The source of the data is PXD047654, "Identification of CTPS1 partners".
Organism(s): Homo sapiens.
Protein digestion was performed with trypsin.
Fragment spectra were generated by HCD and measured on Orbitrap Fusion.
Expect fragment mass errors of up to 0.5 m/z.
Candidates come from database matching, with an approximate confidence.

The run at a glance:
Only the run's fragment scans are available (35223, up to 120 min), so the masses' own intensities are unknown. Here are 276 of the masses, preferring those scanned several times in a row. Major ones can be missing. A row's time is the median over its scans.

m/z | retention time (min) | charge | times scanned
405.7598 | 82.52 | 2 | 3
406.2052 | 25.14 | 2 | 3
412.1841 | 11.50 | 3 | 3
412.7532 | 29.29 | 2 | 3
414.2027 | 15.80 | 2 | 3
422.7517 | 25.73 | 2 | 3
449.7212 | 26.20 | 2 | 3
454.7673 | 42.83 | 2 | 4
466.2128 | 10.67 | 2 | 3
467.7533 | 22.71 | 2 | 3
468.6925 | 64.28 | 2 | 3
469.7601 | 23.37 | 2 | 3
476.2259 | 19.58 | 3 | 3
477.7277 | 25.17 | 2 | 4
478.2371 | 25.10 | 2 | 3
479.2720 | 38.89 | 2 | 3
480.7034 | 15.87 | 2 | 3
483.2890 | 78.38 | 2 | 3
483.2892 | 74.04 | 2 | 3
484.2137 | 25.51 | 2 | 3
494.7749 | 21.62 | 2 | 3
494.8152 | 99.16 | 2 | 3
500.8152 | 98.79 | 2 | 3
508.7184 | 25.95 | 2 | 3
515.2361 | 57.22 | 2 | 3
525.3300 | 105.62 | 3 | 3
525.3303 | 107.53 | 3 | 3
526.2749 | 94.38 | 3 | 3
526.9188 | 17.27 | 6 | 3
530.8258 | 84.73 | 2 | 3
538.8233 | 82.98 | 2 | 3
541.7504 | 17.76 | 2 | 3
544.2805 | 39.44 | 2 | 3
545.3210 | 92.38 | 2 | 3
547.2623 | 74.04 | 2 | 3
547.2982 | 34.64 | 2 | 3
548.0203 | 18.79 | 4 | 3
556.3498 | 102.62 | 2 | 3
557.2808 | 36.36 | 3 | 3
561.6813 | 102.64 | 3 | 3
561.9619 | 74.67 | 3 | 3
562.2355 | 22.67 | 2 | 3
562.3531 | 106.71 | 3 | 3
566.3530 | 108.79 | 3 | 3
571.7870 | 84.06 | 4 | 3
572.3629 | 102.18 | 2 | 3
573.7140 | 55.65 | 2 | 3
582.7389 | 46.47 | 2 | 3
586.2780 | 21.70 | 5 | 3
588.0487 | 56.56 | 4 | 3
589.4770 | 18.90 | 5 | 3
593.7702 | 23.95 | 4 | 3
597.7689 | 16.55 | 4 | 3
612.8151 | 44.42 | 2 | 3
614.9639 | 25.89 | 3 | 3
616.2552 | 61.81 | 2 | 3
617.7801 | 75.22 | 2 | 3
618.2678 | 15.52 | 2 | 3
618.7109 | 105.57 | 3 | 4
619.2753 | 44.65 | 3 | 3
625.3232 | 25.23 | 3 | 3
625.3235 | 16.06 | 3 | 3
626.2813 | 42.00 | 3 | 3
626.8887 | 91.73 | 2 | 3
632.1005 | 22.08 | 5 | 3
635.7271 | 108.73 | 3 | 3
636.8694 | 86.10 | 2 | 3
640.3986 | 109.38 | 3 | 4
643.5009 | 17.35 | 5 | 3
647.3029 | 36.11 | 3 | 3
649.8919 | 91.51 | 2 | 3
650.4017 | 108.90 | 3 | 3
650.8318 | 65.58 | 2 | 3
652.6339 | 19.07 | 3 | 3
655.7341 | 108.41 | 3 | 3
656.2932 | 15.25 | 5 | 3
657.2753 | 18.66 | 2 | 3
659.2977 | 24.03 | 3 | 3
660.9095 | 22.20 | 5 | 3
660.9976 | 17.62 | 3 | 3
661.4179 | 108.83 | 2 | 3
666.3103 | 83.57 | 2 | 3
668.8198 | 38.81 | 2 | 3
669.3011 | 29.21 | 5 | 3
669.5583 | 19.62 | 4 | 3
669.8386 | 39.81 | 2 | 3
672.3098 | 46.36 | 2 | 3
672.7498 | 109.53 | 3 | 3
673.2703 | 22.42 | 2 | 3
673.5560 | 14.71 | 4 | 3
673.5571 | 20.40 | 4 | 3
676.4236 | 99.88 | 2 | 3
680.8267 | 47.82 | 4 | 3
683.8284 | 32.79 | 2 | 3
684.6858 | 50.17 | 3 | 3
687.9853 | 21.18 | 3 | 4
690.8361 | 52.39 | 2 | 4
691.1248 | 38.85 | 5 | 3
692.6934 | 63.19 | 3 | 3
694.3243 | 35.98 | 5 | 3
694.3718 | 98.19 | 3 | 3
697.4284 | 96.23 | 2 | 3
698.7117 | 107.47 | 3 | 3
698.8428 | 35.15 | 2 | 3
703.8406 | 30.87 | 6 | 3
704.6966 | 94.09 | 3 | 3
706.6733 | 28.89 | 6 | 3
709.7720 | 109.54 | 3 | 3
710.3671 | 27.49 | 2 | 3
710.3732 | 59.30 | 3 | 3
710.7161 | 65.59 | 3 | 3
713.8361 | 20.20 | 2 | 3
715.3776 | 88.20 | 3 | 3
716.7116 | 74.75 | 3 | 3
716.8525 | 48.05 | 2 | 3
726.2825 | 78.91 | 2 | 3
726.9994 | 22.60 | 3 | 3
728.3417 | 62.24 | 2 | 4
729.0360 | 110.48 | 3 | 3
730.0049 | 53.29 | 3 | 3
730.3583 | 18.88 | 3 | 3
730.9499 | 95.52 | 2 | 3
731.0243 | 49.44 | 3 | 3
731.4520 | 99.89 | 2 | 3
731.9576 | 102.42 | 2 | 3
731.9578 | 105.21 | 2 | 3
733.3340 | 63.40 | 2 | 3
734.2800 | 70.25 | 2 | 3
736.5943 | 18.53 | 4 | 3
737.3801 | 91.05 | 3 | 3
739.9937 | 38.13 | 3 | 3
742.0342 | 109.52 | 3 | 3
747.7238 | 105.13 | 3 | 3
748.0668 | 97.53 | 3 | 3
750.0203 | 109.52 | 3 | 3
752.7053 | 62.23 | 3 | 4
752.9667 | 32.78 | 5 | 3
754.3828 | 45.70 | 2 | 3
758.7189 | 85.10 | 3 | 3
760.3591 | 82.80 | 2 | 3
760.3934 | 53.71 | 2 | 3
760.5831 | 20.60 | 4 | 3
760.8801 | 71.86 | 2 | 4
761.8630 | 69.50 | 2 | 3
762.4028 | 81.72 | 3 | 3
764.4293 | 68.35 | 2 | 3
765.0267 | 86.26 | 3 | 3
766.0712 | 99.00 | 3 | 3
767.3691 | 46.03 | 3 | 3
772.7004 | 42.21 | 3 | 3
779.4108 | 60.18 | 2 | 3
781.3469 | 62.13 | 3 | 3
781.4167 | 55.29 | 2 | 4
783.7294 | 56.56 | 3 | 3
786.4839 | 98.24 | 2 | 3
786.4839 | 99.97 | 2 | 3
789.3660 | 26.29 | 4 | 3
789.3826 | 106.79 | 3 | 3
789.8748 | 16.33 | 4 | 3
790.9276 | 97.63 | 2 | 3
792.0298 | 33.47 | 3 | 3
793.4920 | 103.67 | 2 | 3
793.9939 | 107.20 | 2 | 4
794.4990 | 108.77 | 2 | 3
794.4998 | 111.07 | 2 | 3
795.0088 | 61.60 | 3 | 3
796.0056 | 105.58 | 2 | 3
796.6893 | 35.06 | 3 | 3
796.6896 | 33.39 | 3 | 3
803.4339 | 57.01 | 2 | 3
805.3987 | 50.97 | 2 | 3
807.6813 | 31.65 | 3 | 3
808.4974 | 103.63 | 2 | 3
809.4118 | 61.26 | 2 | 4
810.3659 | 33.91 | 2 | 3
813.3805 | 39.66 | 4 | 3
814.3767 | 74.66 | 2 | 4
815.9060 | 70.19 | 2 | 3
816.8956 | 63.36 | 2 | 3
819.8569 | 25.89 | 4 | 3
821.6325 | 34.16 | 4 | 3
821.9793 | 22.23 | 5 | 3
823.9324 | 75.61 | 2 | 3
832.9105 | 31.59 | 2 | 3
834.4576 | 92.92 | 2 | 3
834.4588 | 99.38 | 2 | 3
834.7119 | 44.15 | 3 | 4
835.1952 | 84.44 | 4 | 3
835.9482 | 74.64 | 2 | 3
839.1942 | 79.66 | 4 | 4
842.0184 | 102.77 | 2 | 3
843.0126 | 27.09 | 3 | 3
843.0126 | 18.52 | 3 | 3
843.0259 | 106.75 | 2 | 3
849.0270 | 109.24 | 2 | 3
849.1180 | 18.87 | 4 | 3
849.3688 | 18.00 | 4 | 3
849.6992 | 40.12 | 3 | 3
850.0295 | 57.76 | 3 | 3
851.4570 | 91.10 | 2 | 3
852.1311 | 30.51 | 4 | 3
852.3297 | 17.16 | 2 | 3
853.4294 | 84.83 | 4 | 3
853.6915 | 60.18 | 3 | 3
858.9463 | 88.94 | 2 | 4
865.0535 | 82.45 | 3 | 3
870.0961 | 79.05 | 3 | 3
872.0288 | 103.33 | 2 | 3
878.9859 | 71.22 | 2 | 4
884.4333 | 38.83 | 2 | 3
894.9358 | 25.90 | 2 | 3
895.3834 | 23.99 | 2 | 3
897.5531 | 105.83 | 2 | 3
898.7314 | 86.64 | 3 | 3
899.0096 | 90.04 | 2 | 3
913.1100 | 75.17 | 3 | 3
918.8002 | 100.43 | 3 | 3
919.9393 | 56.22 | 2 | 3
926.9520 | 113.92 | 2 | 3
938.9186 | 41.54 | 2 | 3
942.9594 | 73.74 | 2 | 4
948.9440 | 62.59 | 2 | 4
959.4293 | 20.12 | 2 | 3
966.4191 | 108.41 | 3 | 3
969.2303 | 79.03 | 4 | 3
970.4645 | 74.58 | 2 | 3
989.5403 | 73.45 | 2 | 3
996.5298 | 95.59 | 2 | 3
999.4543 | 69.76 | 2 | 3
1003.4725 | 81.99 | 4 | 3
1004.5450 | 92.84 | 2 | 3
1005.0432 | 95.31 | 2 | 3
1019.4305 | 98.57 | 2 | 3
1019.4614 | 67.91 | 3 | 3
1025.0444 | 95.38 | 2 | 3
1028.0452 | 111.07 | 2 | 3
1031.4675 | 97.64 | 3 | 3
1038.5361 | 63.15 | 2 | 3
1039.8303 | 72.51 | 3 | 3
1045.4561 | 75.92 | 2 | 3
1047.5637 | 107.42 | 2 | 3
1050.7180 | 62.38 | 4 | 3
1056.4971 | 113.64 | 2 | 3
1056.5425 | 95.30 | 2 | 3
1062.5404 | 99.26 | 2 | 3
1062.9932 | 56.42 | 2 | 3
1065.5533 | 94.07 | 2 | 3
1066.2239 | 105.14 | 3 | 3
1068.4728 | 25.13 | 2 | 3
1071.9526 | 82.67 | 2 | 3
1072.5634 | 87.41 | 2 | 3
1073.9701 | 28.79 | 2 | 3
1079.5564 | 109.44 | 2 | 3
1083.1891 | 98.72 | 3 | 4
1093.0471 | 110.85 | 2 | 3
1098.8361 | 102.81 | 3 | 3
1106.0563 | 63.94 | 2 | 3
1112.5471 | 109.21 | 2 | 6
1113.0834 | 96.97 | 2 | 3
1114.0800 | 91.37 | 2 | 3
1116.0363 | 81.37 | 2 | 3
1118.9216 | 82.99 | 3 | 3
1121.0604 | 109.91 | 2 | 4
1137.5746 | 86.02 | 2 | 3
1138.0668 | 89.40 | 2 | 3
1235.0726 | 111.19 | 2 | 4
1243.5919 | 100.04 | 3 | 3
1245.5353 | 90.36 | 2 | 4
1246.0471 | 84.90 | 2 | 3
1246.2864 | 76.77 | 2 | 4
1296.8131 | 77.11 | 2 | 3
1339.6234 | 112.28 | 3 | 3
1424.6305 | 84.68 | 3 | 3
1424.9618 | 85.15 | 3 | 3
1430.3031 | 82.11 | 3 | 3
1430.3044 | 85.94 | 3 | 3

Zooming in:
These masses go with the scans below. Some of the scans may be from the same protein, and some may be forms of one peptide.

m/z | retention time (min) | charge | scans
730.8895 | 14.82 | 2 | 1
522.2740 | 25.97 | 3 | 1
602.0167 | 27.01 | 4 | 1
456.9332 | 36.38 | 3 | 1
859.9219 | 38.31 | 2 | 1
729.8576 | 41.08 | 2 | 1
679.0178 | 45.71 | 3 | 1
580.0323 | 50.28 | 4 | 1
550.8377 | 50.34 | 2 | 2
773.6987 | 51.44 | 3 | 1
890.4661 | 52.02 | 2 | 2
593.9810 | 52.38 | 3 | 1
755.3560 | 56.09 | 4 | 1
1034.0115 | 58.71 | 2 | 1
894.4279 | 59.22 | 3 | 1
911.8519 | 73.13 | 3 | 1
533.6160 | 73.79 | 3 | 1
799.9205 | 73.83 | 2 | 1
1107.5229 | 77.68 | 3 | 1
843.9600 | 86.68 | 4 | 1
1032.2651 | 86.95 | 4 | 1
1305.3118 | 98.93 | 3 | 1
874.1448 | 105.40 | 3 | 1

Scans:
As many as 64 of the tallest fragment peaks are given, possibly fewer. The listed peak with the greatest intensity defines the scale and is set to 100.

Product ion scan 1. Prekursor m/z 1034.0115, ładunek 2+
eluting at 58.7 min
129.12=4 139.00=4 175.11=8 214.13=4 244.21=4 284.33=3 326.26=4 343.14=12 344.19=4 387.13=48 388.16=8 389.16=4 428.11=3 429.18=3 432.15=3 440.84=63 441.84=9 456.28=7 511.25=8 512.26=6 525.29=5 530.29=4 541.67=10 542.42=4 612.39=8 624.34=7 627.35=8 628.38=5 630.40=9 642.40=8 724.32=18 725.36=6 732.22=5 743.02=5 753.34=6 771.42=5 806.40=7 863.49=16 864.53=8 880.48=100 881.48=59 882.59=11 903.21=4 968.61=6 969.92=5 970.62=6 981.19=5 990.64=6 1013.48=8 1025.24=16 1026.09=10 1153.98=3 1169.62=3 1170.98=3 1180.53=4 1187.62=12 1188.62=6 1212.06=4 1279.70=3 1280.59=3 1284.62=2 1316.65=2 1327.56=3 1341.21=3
Plausible peptides:
#1 VNEISVEVDSDPRAAYFR | 0.99
Explained peaks:
ion	m/z
y1	175.11
b2	214.13
b3-NH3	326.26
b3	343.14
b4	456.28
b5-H2O	525.29
y9 2+	541.67
b6-H2O	624.34
y5	627.35
b6	642.40
b7-H2O	753.34
b7	771.42
y14 2+	806.40
y7	880.48
y7 isotope	881.48
b9-NH3	968.61
precursor-H2O 2+	1025.24
b11-H2O	1169.62
y10-NH3	1180.53
b11	1187.62
b11 isotope	1188.62
y11-NH3	1279.70
y11-NH3 isotope	1280.59
b12	1284.62

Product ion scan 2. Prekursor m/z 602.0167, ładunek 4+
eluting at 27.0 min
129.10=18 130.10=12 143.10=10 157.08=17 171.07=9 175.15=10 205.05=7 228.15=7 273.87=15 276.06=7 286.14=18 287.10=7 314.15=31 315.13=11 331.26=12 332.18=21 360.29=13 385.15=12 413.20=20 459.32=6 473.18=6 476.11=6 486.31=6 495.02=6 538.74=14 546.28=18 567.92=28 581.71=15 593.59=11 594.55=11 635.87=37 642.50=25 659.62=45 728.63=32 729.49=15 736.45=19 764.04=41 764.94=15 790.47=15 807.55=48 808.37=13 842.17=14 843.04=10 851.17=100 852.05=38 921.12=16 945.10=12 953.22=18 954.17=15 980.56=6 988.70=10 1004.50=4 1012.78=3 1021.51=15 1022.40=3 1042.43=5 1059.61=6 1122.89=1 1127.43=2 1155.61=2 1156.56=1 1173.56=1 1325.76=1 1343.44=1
Plausible peptides:
#1 GLDIFSAFSSMESTMVYSCSSR | 0.85
Explained peaks:
ion	m/z
a2	143.10
y1-H2O	157.08
b2	171.07
y1	175.15
b5 2+	273.87
b3	286.14
y3-H2O	331.26
y3-NH3	332.18
b5	546.28
b14-H2O 2+	728.63
y15 2+	851.17
b11	1156.56

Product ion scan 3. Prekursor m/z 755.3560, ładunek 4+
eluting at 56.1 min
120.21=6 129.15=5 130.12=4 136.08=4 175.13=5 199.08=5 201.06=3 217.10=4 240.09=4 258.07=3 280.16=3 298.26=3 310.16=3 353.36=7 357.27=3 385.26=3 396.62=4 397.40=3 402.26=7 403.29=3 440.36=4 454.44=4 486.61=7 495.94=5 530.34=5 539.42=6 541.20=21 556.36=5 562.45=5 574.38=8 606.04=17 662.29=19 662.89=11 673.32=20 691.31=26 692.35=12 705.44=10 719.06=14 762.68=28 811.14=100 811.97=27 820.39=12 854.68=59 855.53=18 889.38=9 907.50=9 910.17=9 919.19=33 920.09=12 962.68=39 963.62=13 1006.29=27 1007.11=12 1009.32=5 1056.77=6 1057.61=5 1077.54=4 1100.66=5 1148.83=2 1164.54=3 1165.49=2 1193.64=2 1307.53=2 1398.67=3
Plausible peptides:
#1 TYHGDVFSTSSESPSIISSESDFRQVR | 0.99
Explained peaks:
ion	m/z
imm(F)	120.21
imm(Y)	136.08
y1	175.13
y5 2+	353.36
y3-NH3	385.26
y14 3+ or y4-NH3	541.20
y9 2+	562.45
b5	574.38
y10 2+	606.04
y11 2+	662.29
b6	673.32
y5	705.44
y12 2+	719.06
y13 2+	762.68
y14 2+	811.14
b7 or y6	820.39
y15 2+	854.68
b8-H2O	889.38
y7	907.50
y16 2+	919.19
y17 2+	962.68
y18 2+	1006.29
b10-H2O	1077.54
y10-NH3	1193.64
b13	1398.67

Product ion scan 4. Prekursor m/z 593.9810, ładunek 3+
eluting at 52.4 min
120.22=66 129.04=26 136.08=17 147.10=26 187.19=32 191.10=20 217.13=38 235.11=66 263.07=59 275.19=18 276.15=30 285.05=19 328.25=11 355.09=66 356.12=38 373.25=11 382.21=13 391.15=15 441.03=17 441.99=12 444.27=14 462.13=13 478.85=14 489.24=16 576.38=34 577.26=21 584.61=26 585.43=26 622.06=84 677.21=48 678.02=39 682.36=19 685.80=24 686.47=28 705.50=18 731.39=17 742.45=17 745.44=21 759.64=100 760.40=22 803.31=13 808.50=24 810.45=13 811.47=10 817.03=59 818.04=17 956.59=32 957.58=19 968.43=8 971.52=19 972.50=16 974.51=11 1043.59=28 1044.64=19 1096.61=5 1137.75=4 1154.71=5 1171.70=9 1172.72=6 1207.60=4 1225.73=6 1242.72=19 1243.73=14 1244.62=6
Plausible peptides:
#1 FDFQAQSPKELTLQK | 0.99
Explained peaks:
ion	m/z
imm(F)	120.22
y1-H2O	129.04
y1	147.10
a2	235.11
b2	263.07
y2	275.19
a3	382.21
y8 2+	478.85
y4	489.24
y5-NH3	585.43
y11 2+	622.06
y12 2+	685.80
y6	731.39
y13 2+	759.64
y14 2+	817.03
y8	956.59
y8 isotope	957.58
y9	1043.59
y9 isotope	1044.64
y10-NH3	1154.71
y10	1171.70
y10 isotope	1172.72
y11-NH3	1225.73
y11	1242.72
y11 isotope	1243.73

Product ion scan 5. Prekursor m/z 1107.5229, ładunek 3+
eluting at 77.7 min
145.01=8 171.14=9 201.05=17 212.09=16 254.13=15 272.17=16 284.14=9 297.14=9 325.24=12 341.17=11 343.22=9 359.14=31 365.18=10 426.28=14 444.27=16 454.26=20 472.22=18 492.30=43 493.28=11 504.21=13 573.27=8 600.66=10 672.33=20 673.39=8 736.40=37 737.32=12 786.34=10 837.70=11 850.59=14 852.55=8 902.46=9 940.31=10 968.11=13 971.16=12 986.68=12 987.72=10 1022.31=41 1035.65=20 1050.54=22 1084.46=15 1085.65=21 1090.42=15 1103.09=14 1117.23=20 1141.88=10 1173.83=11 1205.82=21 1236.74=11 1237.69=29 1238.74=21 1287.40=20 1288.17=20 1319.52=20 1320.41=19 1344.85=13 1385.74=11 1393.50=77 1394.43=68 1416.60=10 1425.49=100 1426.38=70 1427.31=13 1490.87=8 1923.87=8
Plausible peptides:
#1 IGTAEPDYGALYEGRNPGFYVEANPM[+15.9949]PTFK | 0.99
Explained peaks:
ion	m/z
b2	171.14
b3-H2O	254.13
b3	272.17
b4-H2O	325.24
b4	343.22
a5	444.27
b5-H2O	454.26
b5	472.22
y4	492.30
y4 isotope	493.28
y6	736.40
y6 isotope	737.32
y17 2+	971.16
y18 2+	1035.65
y9	1050.54
y19 2+	1117.23
y20 2+	1173.83
y22 2+	1237.69
y23 2+	1319.52
y25 2+	1425.49
y17-NH3	1923.87

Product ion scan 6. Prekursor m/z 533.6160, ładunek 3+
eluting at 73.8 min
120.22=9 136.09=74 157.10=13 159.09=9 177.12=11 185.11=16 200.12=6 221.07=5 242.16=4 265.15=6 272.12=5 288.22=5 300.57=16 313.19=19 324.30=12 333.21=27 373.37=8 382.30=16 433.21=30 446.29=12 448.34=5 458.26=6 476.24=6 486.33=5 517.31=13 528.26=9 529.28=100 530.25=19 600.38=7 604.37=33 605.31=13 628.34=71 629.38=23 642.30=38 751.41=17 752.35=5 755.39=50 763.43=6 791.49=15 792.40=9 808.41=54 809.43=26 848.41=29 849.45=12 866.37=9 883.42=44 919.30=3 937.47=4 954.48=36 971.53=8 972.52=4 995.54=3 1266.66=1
Plausible peptides:
#1 SGRIDVYGFSALWK | 0.99
Explained peaks:
ion	m/z
imm(F)	120.22
imm(Y)	136.09
imm(W)	159.09
b5 2+	265.15
y2	333.21
y3	446.29
y8 2+	486.33
y4	517.31
b5	529.28
b5 isotope	530.25
a6	600.38
y5	604.37
y5 isotope	605.31
b6	628.34
b6 isotope	629.38
y6	751.41
y6 isotope	752.35
a7	763.43
b7	791.49
b7 isotope	792.40
y7	808.41
y7 isotope	809.43
b8	848.41
b8 isotope	849.45
y8-NH3	954.48
y8	971.53
y8 isotope	972.52
b9	995.54
b12	1266.66

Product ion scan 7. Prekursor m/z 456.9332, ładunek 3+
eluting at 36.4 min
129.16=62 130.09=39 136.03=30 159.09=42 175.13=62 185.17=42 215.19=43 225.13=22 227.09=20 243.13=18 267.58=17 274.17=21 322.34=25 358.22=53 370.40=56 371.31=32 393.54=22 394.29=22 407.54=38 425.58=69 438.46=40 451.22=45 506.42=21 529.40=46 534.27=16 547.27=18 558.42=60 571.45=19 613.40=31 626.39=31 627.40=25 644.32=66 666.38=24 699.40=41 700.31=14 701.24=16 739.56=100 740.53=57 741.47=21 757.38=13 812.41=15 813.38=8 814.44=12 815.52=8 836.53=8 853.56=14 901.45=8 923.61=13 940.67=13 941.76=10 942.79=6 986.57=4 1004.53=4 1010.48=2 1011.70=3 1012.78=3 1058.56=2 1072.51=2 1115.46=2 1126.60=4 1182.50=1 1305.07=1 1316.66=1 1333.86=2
Plausible peptides:
#1 IEDASNPLLLKR | 0.99
Explained peaks:
ion	m/z
y1	175.13
a2	215.19
b2-H2O	225.13
b2	243.13
b3	358.22
y6 2+	370.40
precursor-H2O 3+	451.22
y9 2+	506.42
y4	529.40
b10 2+	534.27
y6	739.56
y6 isotope	740.53
y7-NH3	836.53
y7	853.56
y8-NH3	923.61
y8	940.67
y8 isotope	941.76
y9	1011.70
y10	1126.60

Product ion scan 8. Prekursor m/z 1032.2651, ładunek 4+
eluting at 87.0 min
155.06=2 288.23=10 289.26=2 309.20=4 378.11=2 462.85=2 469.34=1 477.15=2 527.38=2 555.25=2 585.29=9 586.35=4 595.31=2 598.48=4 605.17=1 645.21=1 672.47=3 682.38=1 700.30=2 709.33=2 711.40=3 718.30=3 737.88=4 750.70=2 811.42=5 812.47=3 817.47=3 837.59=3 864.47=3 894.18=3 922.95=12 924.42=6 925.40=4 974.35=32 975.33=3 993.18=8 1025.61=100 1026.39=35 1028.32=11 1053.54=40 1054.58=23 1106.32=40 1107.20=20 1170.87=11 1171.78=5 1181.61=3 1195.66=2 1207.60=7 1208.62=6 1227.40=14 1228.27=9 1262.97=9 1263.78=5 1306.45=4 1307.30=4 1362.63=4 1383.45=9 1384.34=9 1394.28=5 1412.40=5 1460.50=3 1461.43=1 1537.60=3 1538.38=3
Plausible peptides:
#1 GRELEPELEPGPGPGSALEPGEEFEIVDRSQLPGPGDLR | 0.90
Explained peaks:
ion	m/z
y2	288.23
b8 2+	462.85
b9 2+	527.38
b5	585.29
b5 isotope	586.35
y11 2+	598.48
b6	682.38
y7	711.40
b7	811.42
b7 isotope	812.47
b17 2+	837.59
b18 2+	894.18
y26 3+	922.95
b8	924.42
b8 isotope	925.40
y30 3+ or a9	1025.61
b9	1053.54
b9 isotope	1054.58
y20 2+	1106.32
y21 2+	1170.87
y11	1195.66
b11	1207.60
b11 isotope	1208.62
y22 2+	1227.40
y23 2+	1262.97
y24 2+	1306.45
y26 2+	1383.45
y28 2+	1460.50

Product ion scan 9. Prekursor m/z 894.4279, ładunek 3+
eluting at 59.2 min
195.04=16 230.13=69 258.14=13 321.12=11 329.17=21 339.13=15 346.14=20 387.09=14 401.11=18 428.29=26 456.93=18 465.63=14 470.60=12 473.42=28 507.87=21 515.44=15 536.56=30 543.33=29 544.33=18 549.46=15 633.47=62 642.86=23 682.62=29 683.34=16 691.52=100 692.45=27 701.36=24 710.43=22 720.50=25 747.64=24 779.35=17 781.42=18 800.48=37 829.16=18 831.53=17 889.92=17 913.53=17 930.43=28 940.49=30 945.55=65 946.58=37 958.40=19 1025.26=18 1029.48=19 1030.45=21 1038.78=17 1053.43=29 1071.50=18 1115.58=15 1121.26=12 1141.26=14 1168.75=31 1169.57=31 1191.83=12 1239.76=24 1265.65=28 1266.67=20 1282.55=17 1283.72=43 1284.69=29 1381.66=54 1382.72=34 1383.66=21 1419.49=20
Plausible peptides:
#1 TQPSSGVDSAVGTLPATS[+79.9663]PQSTSVQAK | 0.85
Explained peaks:
ion	m/z
b2	230.13
y3-NH3 or b7 2+	329.17
y3	346.14
y4-NH3	428.29
y9 2+	473.42
y10-H3PO4 2+	507.87
y6	633.47
y13 2+	691.52
y7	720.50
y8-NH3 or a9	831.53
b10-NH3	913.53
b10	930.43
y9	945.55
y9 isotope	946.58
b21 2+	1025.26
b11	1029.48
y11-H3PO4	1115.58
b24 2+	1168.75
y13-H3PO4	1283.72
y13	1381.66
y13 isotope	1382.72

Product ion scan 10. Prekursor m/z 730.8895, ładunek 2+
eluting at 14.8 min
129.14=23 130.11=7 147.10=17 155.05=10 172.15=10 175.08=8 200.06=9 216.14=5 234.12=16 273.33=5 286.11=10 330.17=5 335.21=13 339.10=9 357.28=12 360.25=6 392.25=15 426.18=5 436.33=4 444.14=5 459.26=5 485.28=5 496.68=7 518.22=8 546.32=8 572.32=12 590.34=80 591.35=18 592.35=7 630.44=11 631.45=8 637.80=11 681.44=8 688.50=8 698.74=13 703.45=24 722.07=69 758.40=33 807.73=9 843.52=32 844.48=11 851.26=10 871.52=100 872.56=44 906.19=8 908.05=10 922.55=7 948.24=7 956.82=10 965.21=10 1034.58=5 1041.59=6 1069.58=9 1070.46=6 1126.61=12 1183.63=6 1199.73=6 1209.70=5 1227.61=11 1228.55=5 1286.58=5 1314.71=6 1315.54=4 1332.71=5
Plausible peptides:
#1 [+42.0106]-SRQTATALPTGTSK | 0.99
Explained peaks:
ion	m/z
y1-H2O	129.14
y1	147.10
y2-H2O	216.14
y2	234.12
b2	286.11
y3	335.21
y4	392.25
b8 2+	436.33
y6-H2O	572.32
y6	590.34
y6 isotope	591.35
y7	703.45
precursor-H2O 2+	722.07
b7	758.40
a8	843.52
b8	871.52
b8 isotope	872.56
a10	1041.59
b10	1069.58
b10 isotope	1070.46
b11	1126.61
a12	1199.73
b12-H2O	1209.70
b12	1227.61
b12 isotope	1228.55

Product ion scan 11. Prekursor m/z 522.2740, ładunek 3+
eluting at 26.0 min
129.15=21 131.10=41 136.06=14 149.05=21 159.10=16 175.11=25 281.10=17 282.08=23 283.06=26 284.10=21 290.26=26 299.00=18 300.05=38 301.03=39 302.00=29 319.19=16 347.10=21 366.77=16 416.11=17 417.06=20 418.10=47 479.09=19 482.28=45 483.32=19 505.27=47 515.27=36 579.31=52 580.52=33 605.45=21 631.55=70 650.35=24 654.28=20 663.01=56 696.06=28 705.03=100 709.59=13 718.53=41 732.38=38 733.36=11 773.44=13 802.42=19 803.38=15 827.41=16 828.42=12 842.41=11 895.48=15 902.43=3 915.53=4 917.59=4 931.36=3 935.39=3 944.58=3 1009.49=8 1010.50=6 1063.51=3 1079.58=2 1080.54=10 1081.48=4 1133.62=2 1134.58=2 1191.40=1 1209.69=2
Plausible peptides: not identified

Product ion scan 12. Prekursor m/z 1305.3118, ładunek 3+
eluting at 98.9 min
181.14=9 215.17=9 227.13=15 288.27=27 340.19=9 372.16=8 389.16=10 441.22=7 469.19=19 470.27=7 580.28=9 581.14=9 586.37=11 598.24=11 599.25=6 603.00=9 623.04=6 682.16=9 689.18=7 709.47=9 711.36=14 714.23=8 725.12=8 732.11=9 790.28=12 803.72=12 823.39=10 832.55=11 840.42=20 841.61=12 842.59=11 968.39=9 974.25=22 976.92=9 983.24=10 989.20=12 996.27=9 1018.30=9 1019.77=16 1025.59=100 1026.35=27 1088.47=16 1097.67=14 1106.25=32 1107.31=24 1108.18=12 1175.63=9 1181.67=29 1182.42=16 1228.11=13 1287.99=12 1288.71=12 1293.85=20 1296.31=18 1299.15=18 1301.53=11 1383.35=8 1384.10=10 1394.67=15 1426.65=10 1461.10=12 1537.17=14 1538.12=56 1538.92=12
Plausible peptides:
#1 ELEPELEPGPGPGSALEPGEEFEIVDRSQLPGPGDLR via the M+1 peak | 0.90
Explained peaks:
ion	m/z
a2	215.17
y2	288.27
b3	372.16
a4	441.22
b4	469.19
b4 isotope	470.27
b5-H2O	580.28
b5	598.24
y7 or b6	711.36
b7	840.42
b7 isotope	841.61
y30 3+	1025.59
y20 2+	1106.25
precursor-H2O 3+	1299.15
y26 2+	1383.35
y30 2+	1537.17

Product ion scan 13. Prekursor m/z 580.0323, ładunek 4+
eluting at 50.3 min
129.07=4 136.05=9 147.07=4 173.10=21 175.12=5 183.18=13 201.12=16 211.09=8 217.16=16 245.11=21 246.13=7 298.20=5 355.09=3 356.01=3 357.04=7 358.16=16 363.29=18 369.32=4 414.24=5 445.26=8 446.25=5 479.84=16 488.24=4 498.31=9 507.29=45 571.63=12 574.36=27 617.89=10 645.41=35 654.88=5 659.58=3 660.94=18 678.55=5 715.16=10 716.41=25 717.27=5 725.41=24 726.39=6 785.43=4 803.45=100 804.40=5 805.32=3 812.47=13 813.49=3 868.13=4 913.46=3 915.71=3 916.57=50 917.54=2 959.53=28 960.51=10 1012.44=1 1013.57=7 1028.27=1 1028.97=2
Plausible peptides:
#1 FHAGASTMPLSFGVTPYGYASR | 0.90
Explained peaks:
ion	m/z
imm(Y)	136.05
y1	175.12
y2-NH3	245.11
b10 2+ or y9 2+	507.29
y6	716.41
y6 isotope	717.27
b8-H2O	785.43
b8	803.45
b8 isotope	804.40

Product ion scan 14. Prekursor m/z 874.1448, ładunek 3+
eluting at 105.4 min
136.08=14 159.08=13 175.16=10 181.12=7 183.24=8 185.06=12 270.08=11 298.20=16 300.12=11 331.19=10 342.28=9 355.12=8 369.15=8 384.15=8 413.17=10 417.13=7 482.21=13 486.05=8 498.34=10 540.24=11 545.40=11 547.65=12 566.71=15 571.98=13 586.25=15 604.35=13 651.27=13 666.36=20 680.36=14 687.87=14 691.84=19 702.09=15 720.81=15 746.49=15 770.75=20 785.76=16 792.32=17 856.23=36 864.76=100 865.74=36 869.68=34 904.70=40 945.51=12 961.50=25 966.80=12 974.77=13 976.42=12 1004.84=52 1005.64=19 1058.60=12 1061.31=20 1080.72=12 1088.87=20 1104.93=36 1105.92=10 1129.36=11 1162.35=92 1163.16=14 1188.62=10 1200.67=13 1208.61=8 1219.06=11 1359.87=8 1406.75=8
Plausible peptides:
#1 [+42.0106]-AALDSLSLFTSLGLSEQKARETLK | 0.90
Explained peaks:
ion	m/z
y3 2+	181.12
b2	185.06
a3	270.08
b3	298.20
b4	413.17
b5-H2O	482.21
y12 2+	680.36
y16 2+	904.70
y17 2+	961.50
y18 2+	1004.84
y19 2+	1061.31
y20 2+	1104.93
y21 2+	1162.35
y22 2+	1219.06
y12	1359.87

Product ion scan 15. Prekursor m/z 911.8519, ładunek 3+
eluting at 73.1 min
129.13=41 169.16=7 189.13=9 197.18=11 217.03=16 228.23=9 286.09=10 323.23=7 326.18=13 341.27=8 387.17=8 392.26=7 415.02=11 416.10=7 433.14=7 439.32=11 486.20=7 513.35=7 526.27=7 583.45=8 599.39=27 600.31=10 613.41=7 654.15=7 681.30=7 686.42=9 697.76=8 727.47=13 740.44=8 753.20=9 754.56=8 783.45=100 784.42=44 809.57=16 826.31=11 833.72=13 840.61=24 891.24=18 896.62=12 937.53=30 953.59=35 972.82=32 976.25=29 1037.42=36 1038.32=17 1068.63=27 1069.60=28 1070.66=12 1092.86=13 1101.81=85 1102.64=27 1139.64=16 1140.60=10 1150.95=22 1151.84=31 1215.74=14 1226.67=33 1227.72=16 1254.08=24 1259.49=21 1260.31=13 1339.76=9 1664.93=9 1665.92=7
Plausible peptides:
#1 KVLGDTLLTKPVEISADGLPSPNQLK | 0.99
Explained peaks:
ion	m/z
y1-H2O	129.13
b2	228.23
b3-H2O	323.23
b3	341.27
y7 2+	392.26
b5	513.35
y5	599.39
y5 isotope	600.31
y6	686.42
b13 2+	697.76
b7	727.47
b14 2+	754.56
y7	783.45
b16 2+	833.72
b8	840.61
b17 2+	891.24
y8	896.62
y9	953.59
b19 2+	976.25
y10	1068.63
b10	1069.60
b10 isotope	1070.66
y11	1139.64
y11 isotope	1140.60
y12	1226.67
y12 isotope	1227.72
y24 2+	1254.08
y13	1339.76
y16	1664.93

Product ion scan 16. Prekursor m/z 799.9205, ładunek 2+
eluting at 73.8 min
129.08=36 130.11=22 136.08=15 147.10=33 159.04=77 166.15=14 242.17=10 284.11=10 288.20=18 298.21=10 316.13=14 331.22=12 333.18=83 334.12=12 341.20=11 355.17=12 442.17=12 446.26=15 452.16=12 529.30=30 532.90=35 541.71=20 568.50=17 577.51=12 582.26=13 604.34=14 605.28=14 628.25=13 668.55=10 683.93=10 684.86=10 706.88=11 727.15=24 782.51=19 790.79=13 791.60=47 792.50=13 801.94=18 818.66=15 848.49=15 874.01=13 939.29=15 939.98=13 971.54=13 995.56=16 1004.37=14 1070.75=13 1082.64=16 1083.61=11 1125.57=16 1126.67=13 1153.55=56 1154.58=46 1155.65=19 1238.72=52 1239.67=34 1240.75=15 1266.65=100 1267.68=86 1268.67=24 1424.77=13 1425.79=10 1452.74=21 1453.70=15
Same neutral mass as scan 6, in a different charge state and at about the same time. Recurring here: that scan's b6, b8, b9, b12, y2, y3, y5 and y8.
Plausible peptides:
#1 SGRIDVYGFSALWK | 0.99
Explained peaks:
ion	m/z
y1-H2O	129.08
imm(Y)	136.08
y1	147.10
imm(W)	159.04
b3-NH3	284.11
y2-NH3	316.13
y2	333.18
y3	446.26
b5	529.30
b11 2+	577.51
y5	604.34
b6	628.25
precursor-H2O 2+	790.79
b8	848.49
y8	971.54
b9	995.56
b10	1082.64
b10 isotope	1083.61
a11	1125.57
b11	1153.55
b11 isotope	1154.58
b12	1266.65
b12 isotope	1267.68
a13	1424.77
b13	1452.74
b13 isotope	1453.70

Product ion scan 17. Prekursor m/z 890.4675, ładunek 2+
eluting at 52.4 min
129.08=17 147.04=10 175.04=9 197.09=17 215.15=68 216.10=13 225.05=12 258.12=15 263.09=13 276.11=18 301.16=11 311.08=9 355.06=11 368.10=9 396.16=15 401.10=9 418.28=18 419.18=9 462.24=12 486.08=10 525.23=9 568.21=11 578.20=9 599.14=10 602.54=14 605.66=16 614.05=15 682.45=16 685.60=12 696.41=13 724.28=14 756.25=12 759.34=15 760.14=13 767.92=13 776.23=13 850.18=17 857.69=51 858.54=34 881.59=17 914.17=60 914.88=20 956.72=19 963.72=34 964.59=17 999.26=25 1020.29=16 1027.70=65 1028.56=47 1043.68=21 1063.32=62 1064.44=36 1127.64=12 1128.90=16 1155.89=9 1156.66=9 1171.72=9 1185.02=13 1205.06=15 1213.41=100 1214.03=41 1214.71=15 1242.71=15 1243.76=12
The same neutral mass as scan 4, at another charge and at about the same time. The peaks in common include scan 4's b2, y1, y8, y9, y10 and y11.
Plausible peptides:
#1 FDFQAQSPKELTLQK | 0.90
Explained peaks:
ion	m/z
y1-H2O	129.08
y1	147.04
y2-NH3	258.12
b2	263.09
y5	602.54
precursor-H2O 2+	881.59
y8	956.72
y9	1043.68
y10	1171.72
y11	1242.71
y11 isotope	1243.76

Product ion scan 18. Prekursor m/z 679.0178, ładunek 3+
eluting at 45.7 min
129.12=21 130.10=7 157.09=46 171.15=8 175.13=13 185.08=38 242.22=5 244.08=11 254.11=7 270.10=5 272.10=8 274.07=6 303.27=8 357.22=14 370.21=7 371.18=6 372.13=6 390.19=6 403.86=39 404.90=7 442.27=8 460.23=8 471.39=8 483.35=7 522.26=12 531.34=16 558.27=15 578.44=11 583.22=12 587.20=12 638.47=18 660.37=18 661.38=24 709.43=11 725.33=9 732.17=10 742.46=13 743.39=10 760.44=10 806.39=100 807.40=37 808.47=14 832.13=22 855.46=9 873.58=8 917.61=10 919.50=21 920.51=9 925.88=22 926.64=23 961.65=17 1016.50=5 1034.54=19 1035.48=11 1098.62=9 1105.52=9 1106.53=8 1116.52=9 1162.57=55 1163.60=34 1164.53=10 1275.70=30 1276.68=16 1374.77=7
Plausible peptides:
#1 LASTNSSVLGADLPSSMKEK | 0.99
Explained peaks:
ion	m/z
y1-H2O	129.12
a2	157.09
b2	185.08
a3 or b5 2+	244.08
b3-H2O	254.11
b3	272.10
y7 2+	403.86
y8 2+	460.23
y12 2+	638.47
b7	661.38
y6	709.43
b8	760.44
y7	806.39
y7 isotope	807.40
y16 2+	832.13
b9-H2O	855.46
b9 or y17-H2O 2+	873.58
y8	919.50
y8 isotope	920.51
y18 2+	925.88
y19 2+	961.65
y9-H2O	1016.50
y9	1034.54
y9 isotope	1035.48
y10	1105.52
y10 isotope	1106.53
b12	1116.52
y11	1162.57
y11 isotope	1163.60
y12	1275.70
y12 isotope	1276.68
y13	1374.77

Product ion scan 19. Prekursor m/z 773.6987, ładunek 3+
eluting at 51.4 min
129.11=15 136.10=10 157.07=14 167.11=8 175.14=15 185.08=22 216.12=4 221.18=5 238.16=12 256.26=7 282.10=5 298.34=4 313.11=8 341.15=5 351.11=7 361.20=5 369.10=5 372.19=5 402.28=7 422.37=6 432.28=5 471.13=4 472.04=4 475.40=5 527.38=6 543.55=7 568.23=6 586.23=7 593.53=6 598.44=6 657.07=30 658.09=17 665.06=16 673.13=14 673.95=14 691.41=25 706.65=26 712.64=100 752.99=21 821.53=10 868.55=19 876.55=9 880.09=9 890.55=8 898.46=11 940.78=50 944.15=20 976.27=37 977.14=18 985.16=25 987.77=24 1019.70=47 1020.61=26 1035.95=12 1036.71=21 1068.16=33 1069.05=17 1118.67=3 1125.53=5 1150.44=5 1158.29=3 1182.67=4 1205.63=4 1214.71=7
Plausible peptides:
#1 [+42.0106]-AAPSAGSWSTFQHKELM[+15.9949]AADR | 0.99
Explained peaks:
ion	m/z
a2 or y1-H2O	157.07
b2-H2O	167.11
y1	175.14
b2	185.08
b3	282.10
a4	341.15
b4-H2O	351.11
y3	361.20
b4	369.10
y4	432.28
y8 2+	475.40
y19 3+	712.64
y7	821.53
y14 2+	868.55
y16 2+	940.78
y17 2+	976.27
y18 2+	1019.70
y19 2+	1068.16
y10	1214.71

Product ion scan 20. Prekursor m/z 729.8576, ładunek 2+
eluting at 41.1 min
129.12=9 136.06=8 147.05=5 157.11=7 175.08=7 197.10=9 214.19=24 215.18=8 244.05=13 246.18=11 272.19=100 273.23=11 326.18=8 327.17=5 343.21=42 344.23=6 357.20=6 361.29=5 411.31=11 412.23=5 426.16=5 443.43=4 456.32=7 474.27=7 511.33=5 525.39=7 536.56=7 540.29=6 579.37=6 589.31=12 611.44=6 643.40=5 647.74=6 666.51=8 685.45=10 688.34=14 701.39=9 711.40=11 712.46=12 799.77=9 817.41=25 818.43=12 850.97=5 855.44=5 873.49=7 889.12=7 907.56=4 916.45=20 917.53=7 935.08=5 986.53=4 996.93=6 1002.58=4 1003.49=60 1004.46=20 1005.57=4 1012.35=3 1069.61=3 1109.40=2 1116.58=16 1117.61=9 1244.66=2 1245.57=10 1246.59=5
Compared with scan 1, this peptide measures about 608.31 Da lighter. Shared peaks include scan 1's b2, b3 and y1. Moved by the same mass: that scan's y7 to 272.19 (y2 here).
Plausible peptides:
#1 VNEISVEVDSDPR | 0.99
Explained peaks:
ion	m/z
y1-H2O	157.11
y1	175.08
b2-NH3	197.10
b2	214.19
y2	272.19
b3-NH3	326.18
b3	343.21
y4	474.27
b5-H2O	525.39
y5	589.31
y6	688.34
y7	817.41
y7 isotope	818.43
y8	916.45
y8 isotope	917.53
y9-NH3	986.53
y9	1003.49
y9 isotope	1004.46
y10	1116.58
y10 isotope	1117.61
y11	1245.57
y11 isotope	1246.59

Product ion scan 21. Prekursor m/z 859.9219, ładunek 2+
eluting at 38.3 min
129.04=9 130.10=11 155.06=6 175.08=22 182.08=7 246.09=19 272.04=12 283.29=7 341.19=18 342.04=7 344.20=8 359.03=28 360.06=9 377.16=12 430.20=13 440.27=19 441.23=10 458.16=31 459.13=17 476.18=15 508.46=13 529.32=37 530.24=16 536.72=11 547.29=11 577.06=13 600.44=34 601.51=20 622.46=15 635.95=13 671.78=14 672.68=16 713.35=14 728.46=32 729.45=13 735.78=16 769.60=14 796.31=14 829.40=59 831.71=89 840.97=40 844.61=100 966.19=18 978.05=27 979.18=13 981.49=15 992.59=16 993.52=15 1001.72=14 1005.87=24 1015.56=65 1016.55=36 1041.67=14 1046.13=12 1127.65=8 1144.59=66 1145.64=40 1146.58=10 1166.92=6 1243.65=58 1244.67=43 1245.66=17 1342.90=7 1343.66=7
Plausible peptides:
#1 DSSSVVEWTQAPKER | 0.99
Explained peaks:
ion	m/z
a2 or y1	175.08
b3-H2O	272.04
b4-H2O	359.03
b4-H2O isotope	360.06
b4	377.16
b5-H2O	458.16
b5	476.18
y8 2+	508.46
y4	529.32
y4 isotope	530.24
a6	547.29
y5	600.44
y10 2+	622.46
y11 2+	671.78
y6	728.46
y6 isotope	729.45
y7	829.40
y8	1015.56
y8 isotope	1016.55
y9-NH3	1127.65
y9	1144.59
y9 isotope	1145.64
y10	1243.65
y10 isotope	1244.67
y11	1342.90

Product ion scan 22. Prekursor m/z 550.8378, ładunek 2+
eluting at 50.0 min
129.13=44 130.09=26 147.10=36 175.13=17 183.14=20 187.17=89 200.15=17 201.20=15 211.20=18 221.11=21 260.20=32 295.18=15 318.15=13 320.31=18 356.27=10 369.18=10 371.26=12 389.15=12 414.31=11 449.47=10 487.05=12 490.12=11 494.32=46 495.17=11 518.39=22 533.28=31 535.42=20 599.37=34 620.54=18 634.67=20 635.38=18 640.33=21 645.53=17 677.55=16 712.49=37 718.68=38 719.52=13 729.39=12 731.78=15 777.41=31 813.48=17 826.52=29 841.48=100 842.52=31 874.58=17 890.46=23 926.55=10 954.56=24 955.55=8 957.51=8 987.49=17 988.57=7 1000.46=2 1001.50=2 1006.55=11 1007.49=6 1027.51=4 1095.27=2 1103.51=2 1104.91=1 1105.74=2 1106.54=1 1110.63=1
Plausible peptides:
#1 LLTKQAGEIK | 0.98
Explained peaks:
ion	m/z
y1-H2O	129.13
y1	147.10
y2	260.20
y3-H2O	371.26
y3	389.15
y9 2+	494.32
b7	712.49
a8	813.48
b8	841.48
b8 isotope	842.52
y8	874.58
a9	926.55
b9	954.56
b9 isotope	955.55
y9	987.49
y9 isotope	988.57

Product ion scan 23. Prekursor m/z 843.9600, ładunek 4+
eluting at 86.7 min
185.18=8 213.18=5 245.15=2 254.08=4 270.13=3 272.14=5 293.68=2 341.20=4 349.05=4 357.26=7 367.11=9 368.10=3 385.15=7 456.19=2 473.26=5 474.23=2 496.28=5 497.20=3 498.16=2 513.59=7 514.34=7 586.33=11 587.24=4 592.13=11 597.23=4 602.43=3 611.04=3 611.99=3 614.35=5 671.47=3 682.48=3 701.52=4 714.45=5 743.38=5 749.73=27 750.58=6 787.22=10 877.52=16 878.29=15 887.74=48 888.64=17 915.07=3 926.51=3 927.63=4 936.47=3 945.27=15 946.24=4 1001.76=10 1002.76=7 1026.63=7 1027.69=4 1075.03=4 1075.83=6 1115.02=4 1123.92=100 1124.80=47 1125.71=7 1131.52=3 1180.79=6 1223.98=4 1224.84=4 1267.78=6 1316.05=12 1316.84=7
Plausible peptides:
#1 LVQN[+0.9840]GTEPSSLPFLDPNARPLVPEVSIKTPR | 0.70
Explained peaks:
ion	m/z
a2	185.18
b2	213.18
y2	272.14
b3	341.20
b4	456.19
b5-NH3	496.28
a6 or y16-H2O 3+	586.33
y16 3+	592.13
y6	701.52
b7	743.38
y20 3+	749.73
y21 3+	787.22
y24 3+	877.52
y16 2+	887.74
b9	927.63
y17 2+	945.27
y18 2+	1001.76
y9	1026.63
y9 isotope	1027.69
y20 2+	1123.92
y22 2+	1223.98
b12	1224.84
y24 2+	1316.05

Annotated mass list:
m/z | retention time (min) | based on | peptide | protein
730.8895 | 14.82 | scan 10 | [+42.0106]-SRQTATALPTGTSK | SIAH1
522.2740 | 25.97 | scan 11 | unassigned | -
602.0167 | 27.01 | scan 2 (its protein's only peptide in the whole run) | GLDIFSAFSSMESTMVYSCSSR | MYPN (rests on one peptide)
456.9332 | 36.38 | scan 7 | IEDASNPLLLKR | MAPKAPK2
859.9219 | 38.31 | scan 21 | DSSSVVEWTQAPKER | TBC1D15
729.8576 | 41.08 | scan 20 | VNEISVEVDSDPR | CAD
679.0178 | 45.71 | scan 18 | LASTNSSVLGADLPSSMKEK | TCOF1
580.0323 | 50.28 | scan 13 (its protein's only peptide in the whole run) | FHAGASTMPLSFGVTPYGYASR | MYOM1 (rests on one peptide)
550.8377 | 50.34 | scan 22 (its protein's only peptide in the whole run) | LLTKQAGEIK | DZIP1 (rests on one peptide)
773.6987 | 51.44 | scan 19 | [+42.0106]-AAPSAGSWSTFQHKELM[+15.9949]AADR | CASP2
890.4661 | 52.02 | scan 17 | FDFQAQSPKELTLQK | SORBS3
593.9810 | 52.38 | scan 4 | FDFQAQSPKELTLQK | SORBS3
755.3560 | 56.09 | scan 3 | TYHGDVFSTSSESPSIISSESDFRQVR | PTPN13
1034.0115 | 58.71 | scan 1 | VNEISVEVDSDPRAAYFR | CAD
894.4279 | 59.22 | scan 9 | TQPSSGVDSAVGTLPATS[+79.9663]PQSTSVQAK | TCOF1
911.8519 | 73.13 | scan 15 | KVLGDTLLTKPVEISADGLPSPNQLK | PLCG1
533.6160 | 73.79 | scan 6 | SGRIDVYGFSALWK | PEF1
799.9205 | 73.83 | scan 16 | SGRIDVYGFSALWK | PEF1
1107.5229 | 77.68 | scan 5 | IGTAEPDYGALYEGRNPGFYVEANPM[+15.9949]PTFK | PLCG1
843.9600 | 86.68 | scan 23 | LVQN[+0.9840]GTEPSSLPFLDPNARPLVPEVSIKTPR (uncertain) | CAD, if the peptide is right
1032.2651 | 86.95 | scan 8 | GRELEPELEPGPGPGSALEPGEEFEIVDRSQLPGPGDLR | RUFY1
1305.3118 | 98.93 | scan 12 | ELEPELEPGPGPGSALEPGEEFEIVDRSQLPGPGDLR via the M+1 peak | RUFY1
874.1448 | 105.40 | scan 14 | [+42.0106]-AALDSLSLFTSLGLSEQKARETLK | QARS1

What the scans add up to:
- Scans 1 and 20: 2 peptides of Multifunctional protein CAD (CAD, P27708). These scans cover residues 2188-2205 of its 2225 residues. Scan 23 may belong here too.
- Scans 5 and 15: 2 peptides of 1-phosphatidylinositol 4,5-bisphosphate phosphodiesterase gamma-1 (PLCG1, P19174). These scans cover residues 431-456 and 764-793 of its 1290 residues.
- Scans 8 and 12: 2 peptides of RUN and FYVE domain-containing protein 1 (RUFY1, Q96T51). These scans cover residues 13-51 of its 708 residues.
- Scans 9 and 18: 2 peptides of Treacle protein (TCOF1, Q13428). These scans cover residues 105-124 and 1094-1120 of its 1488 residues.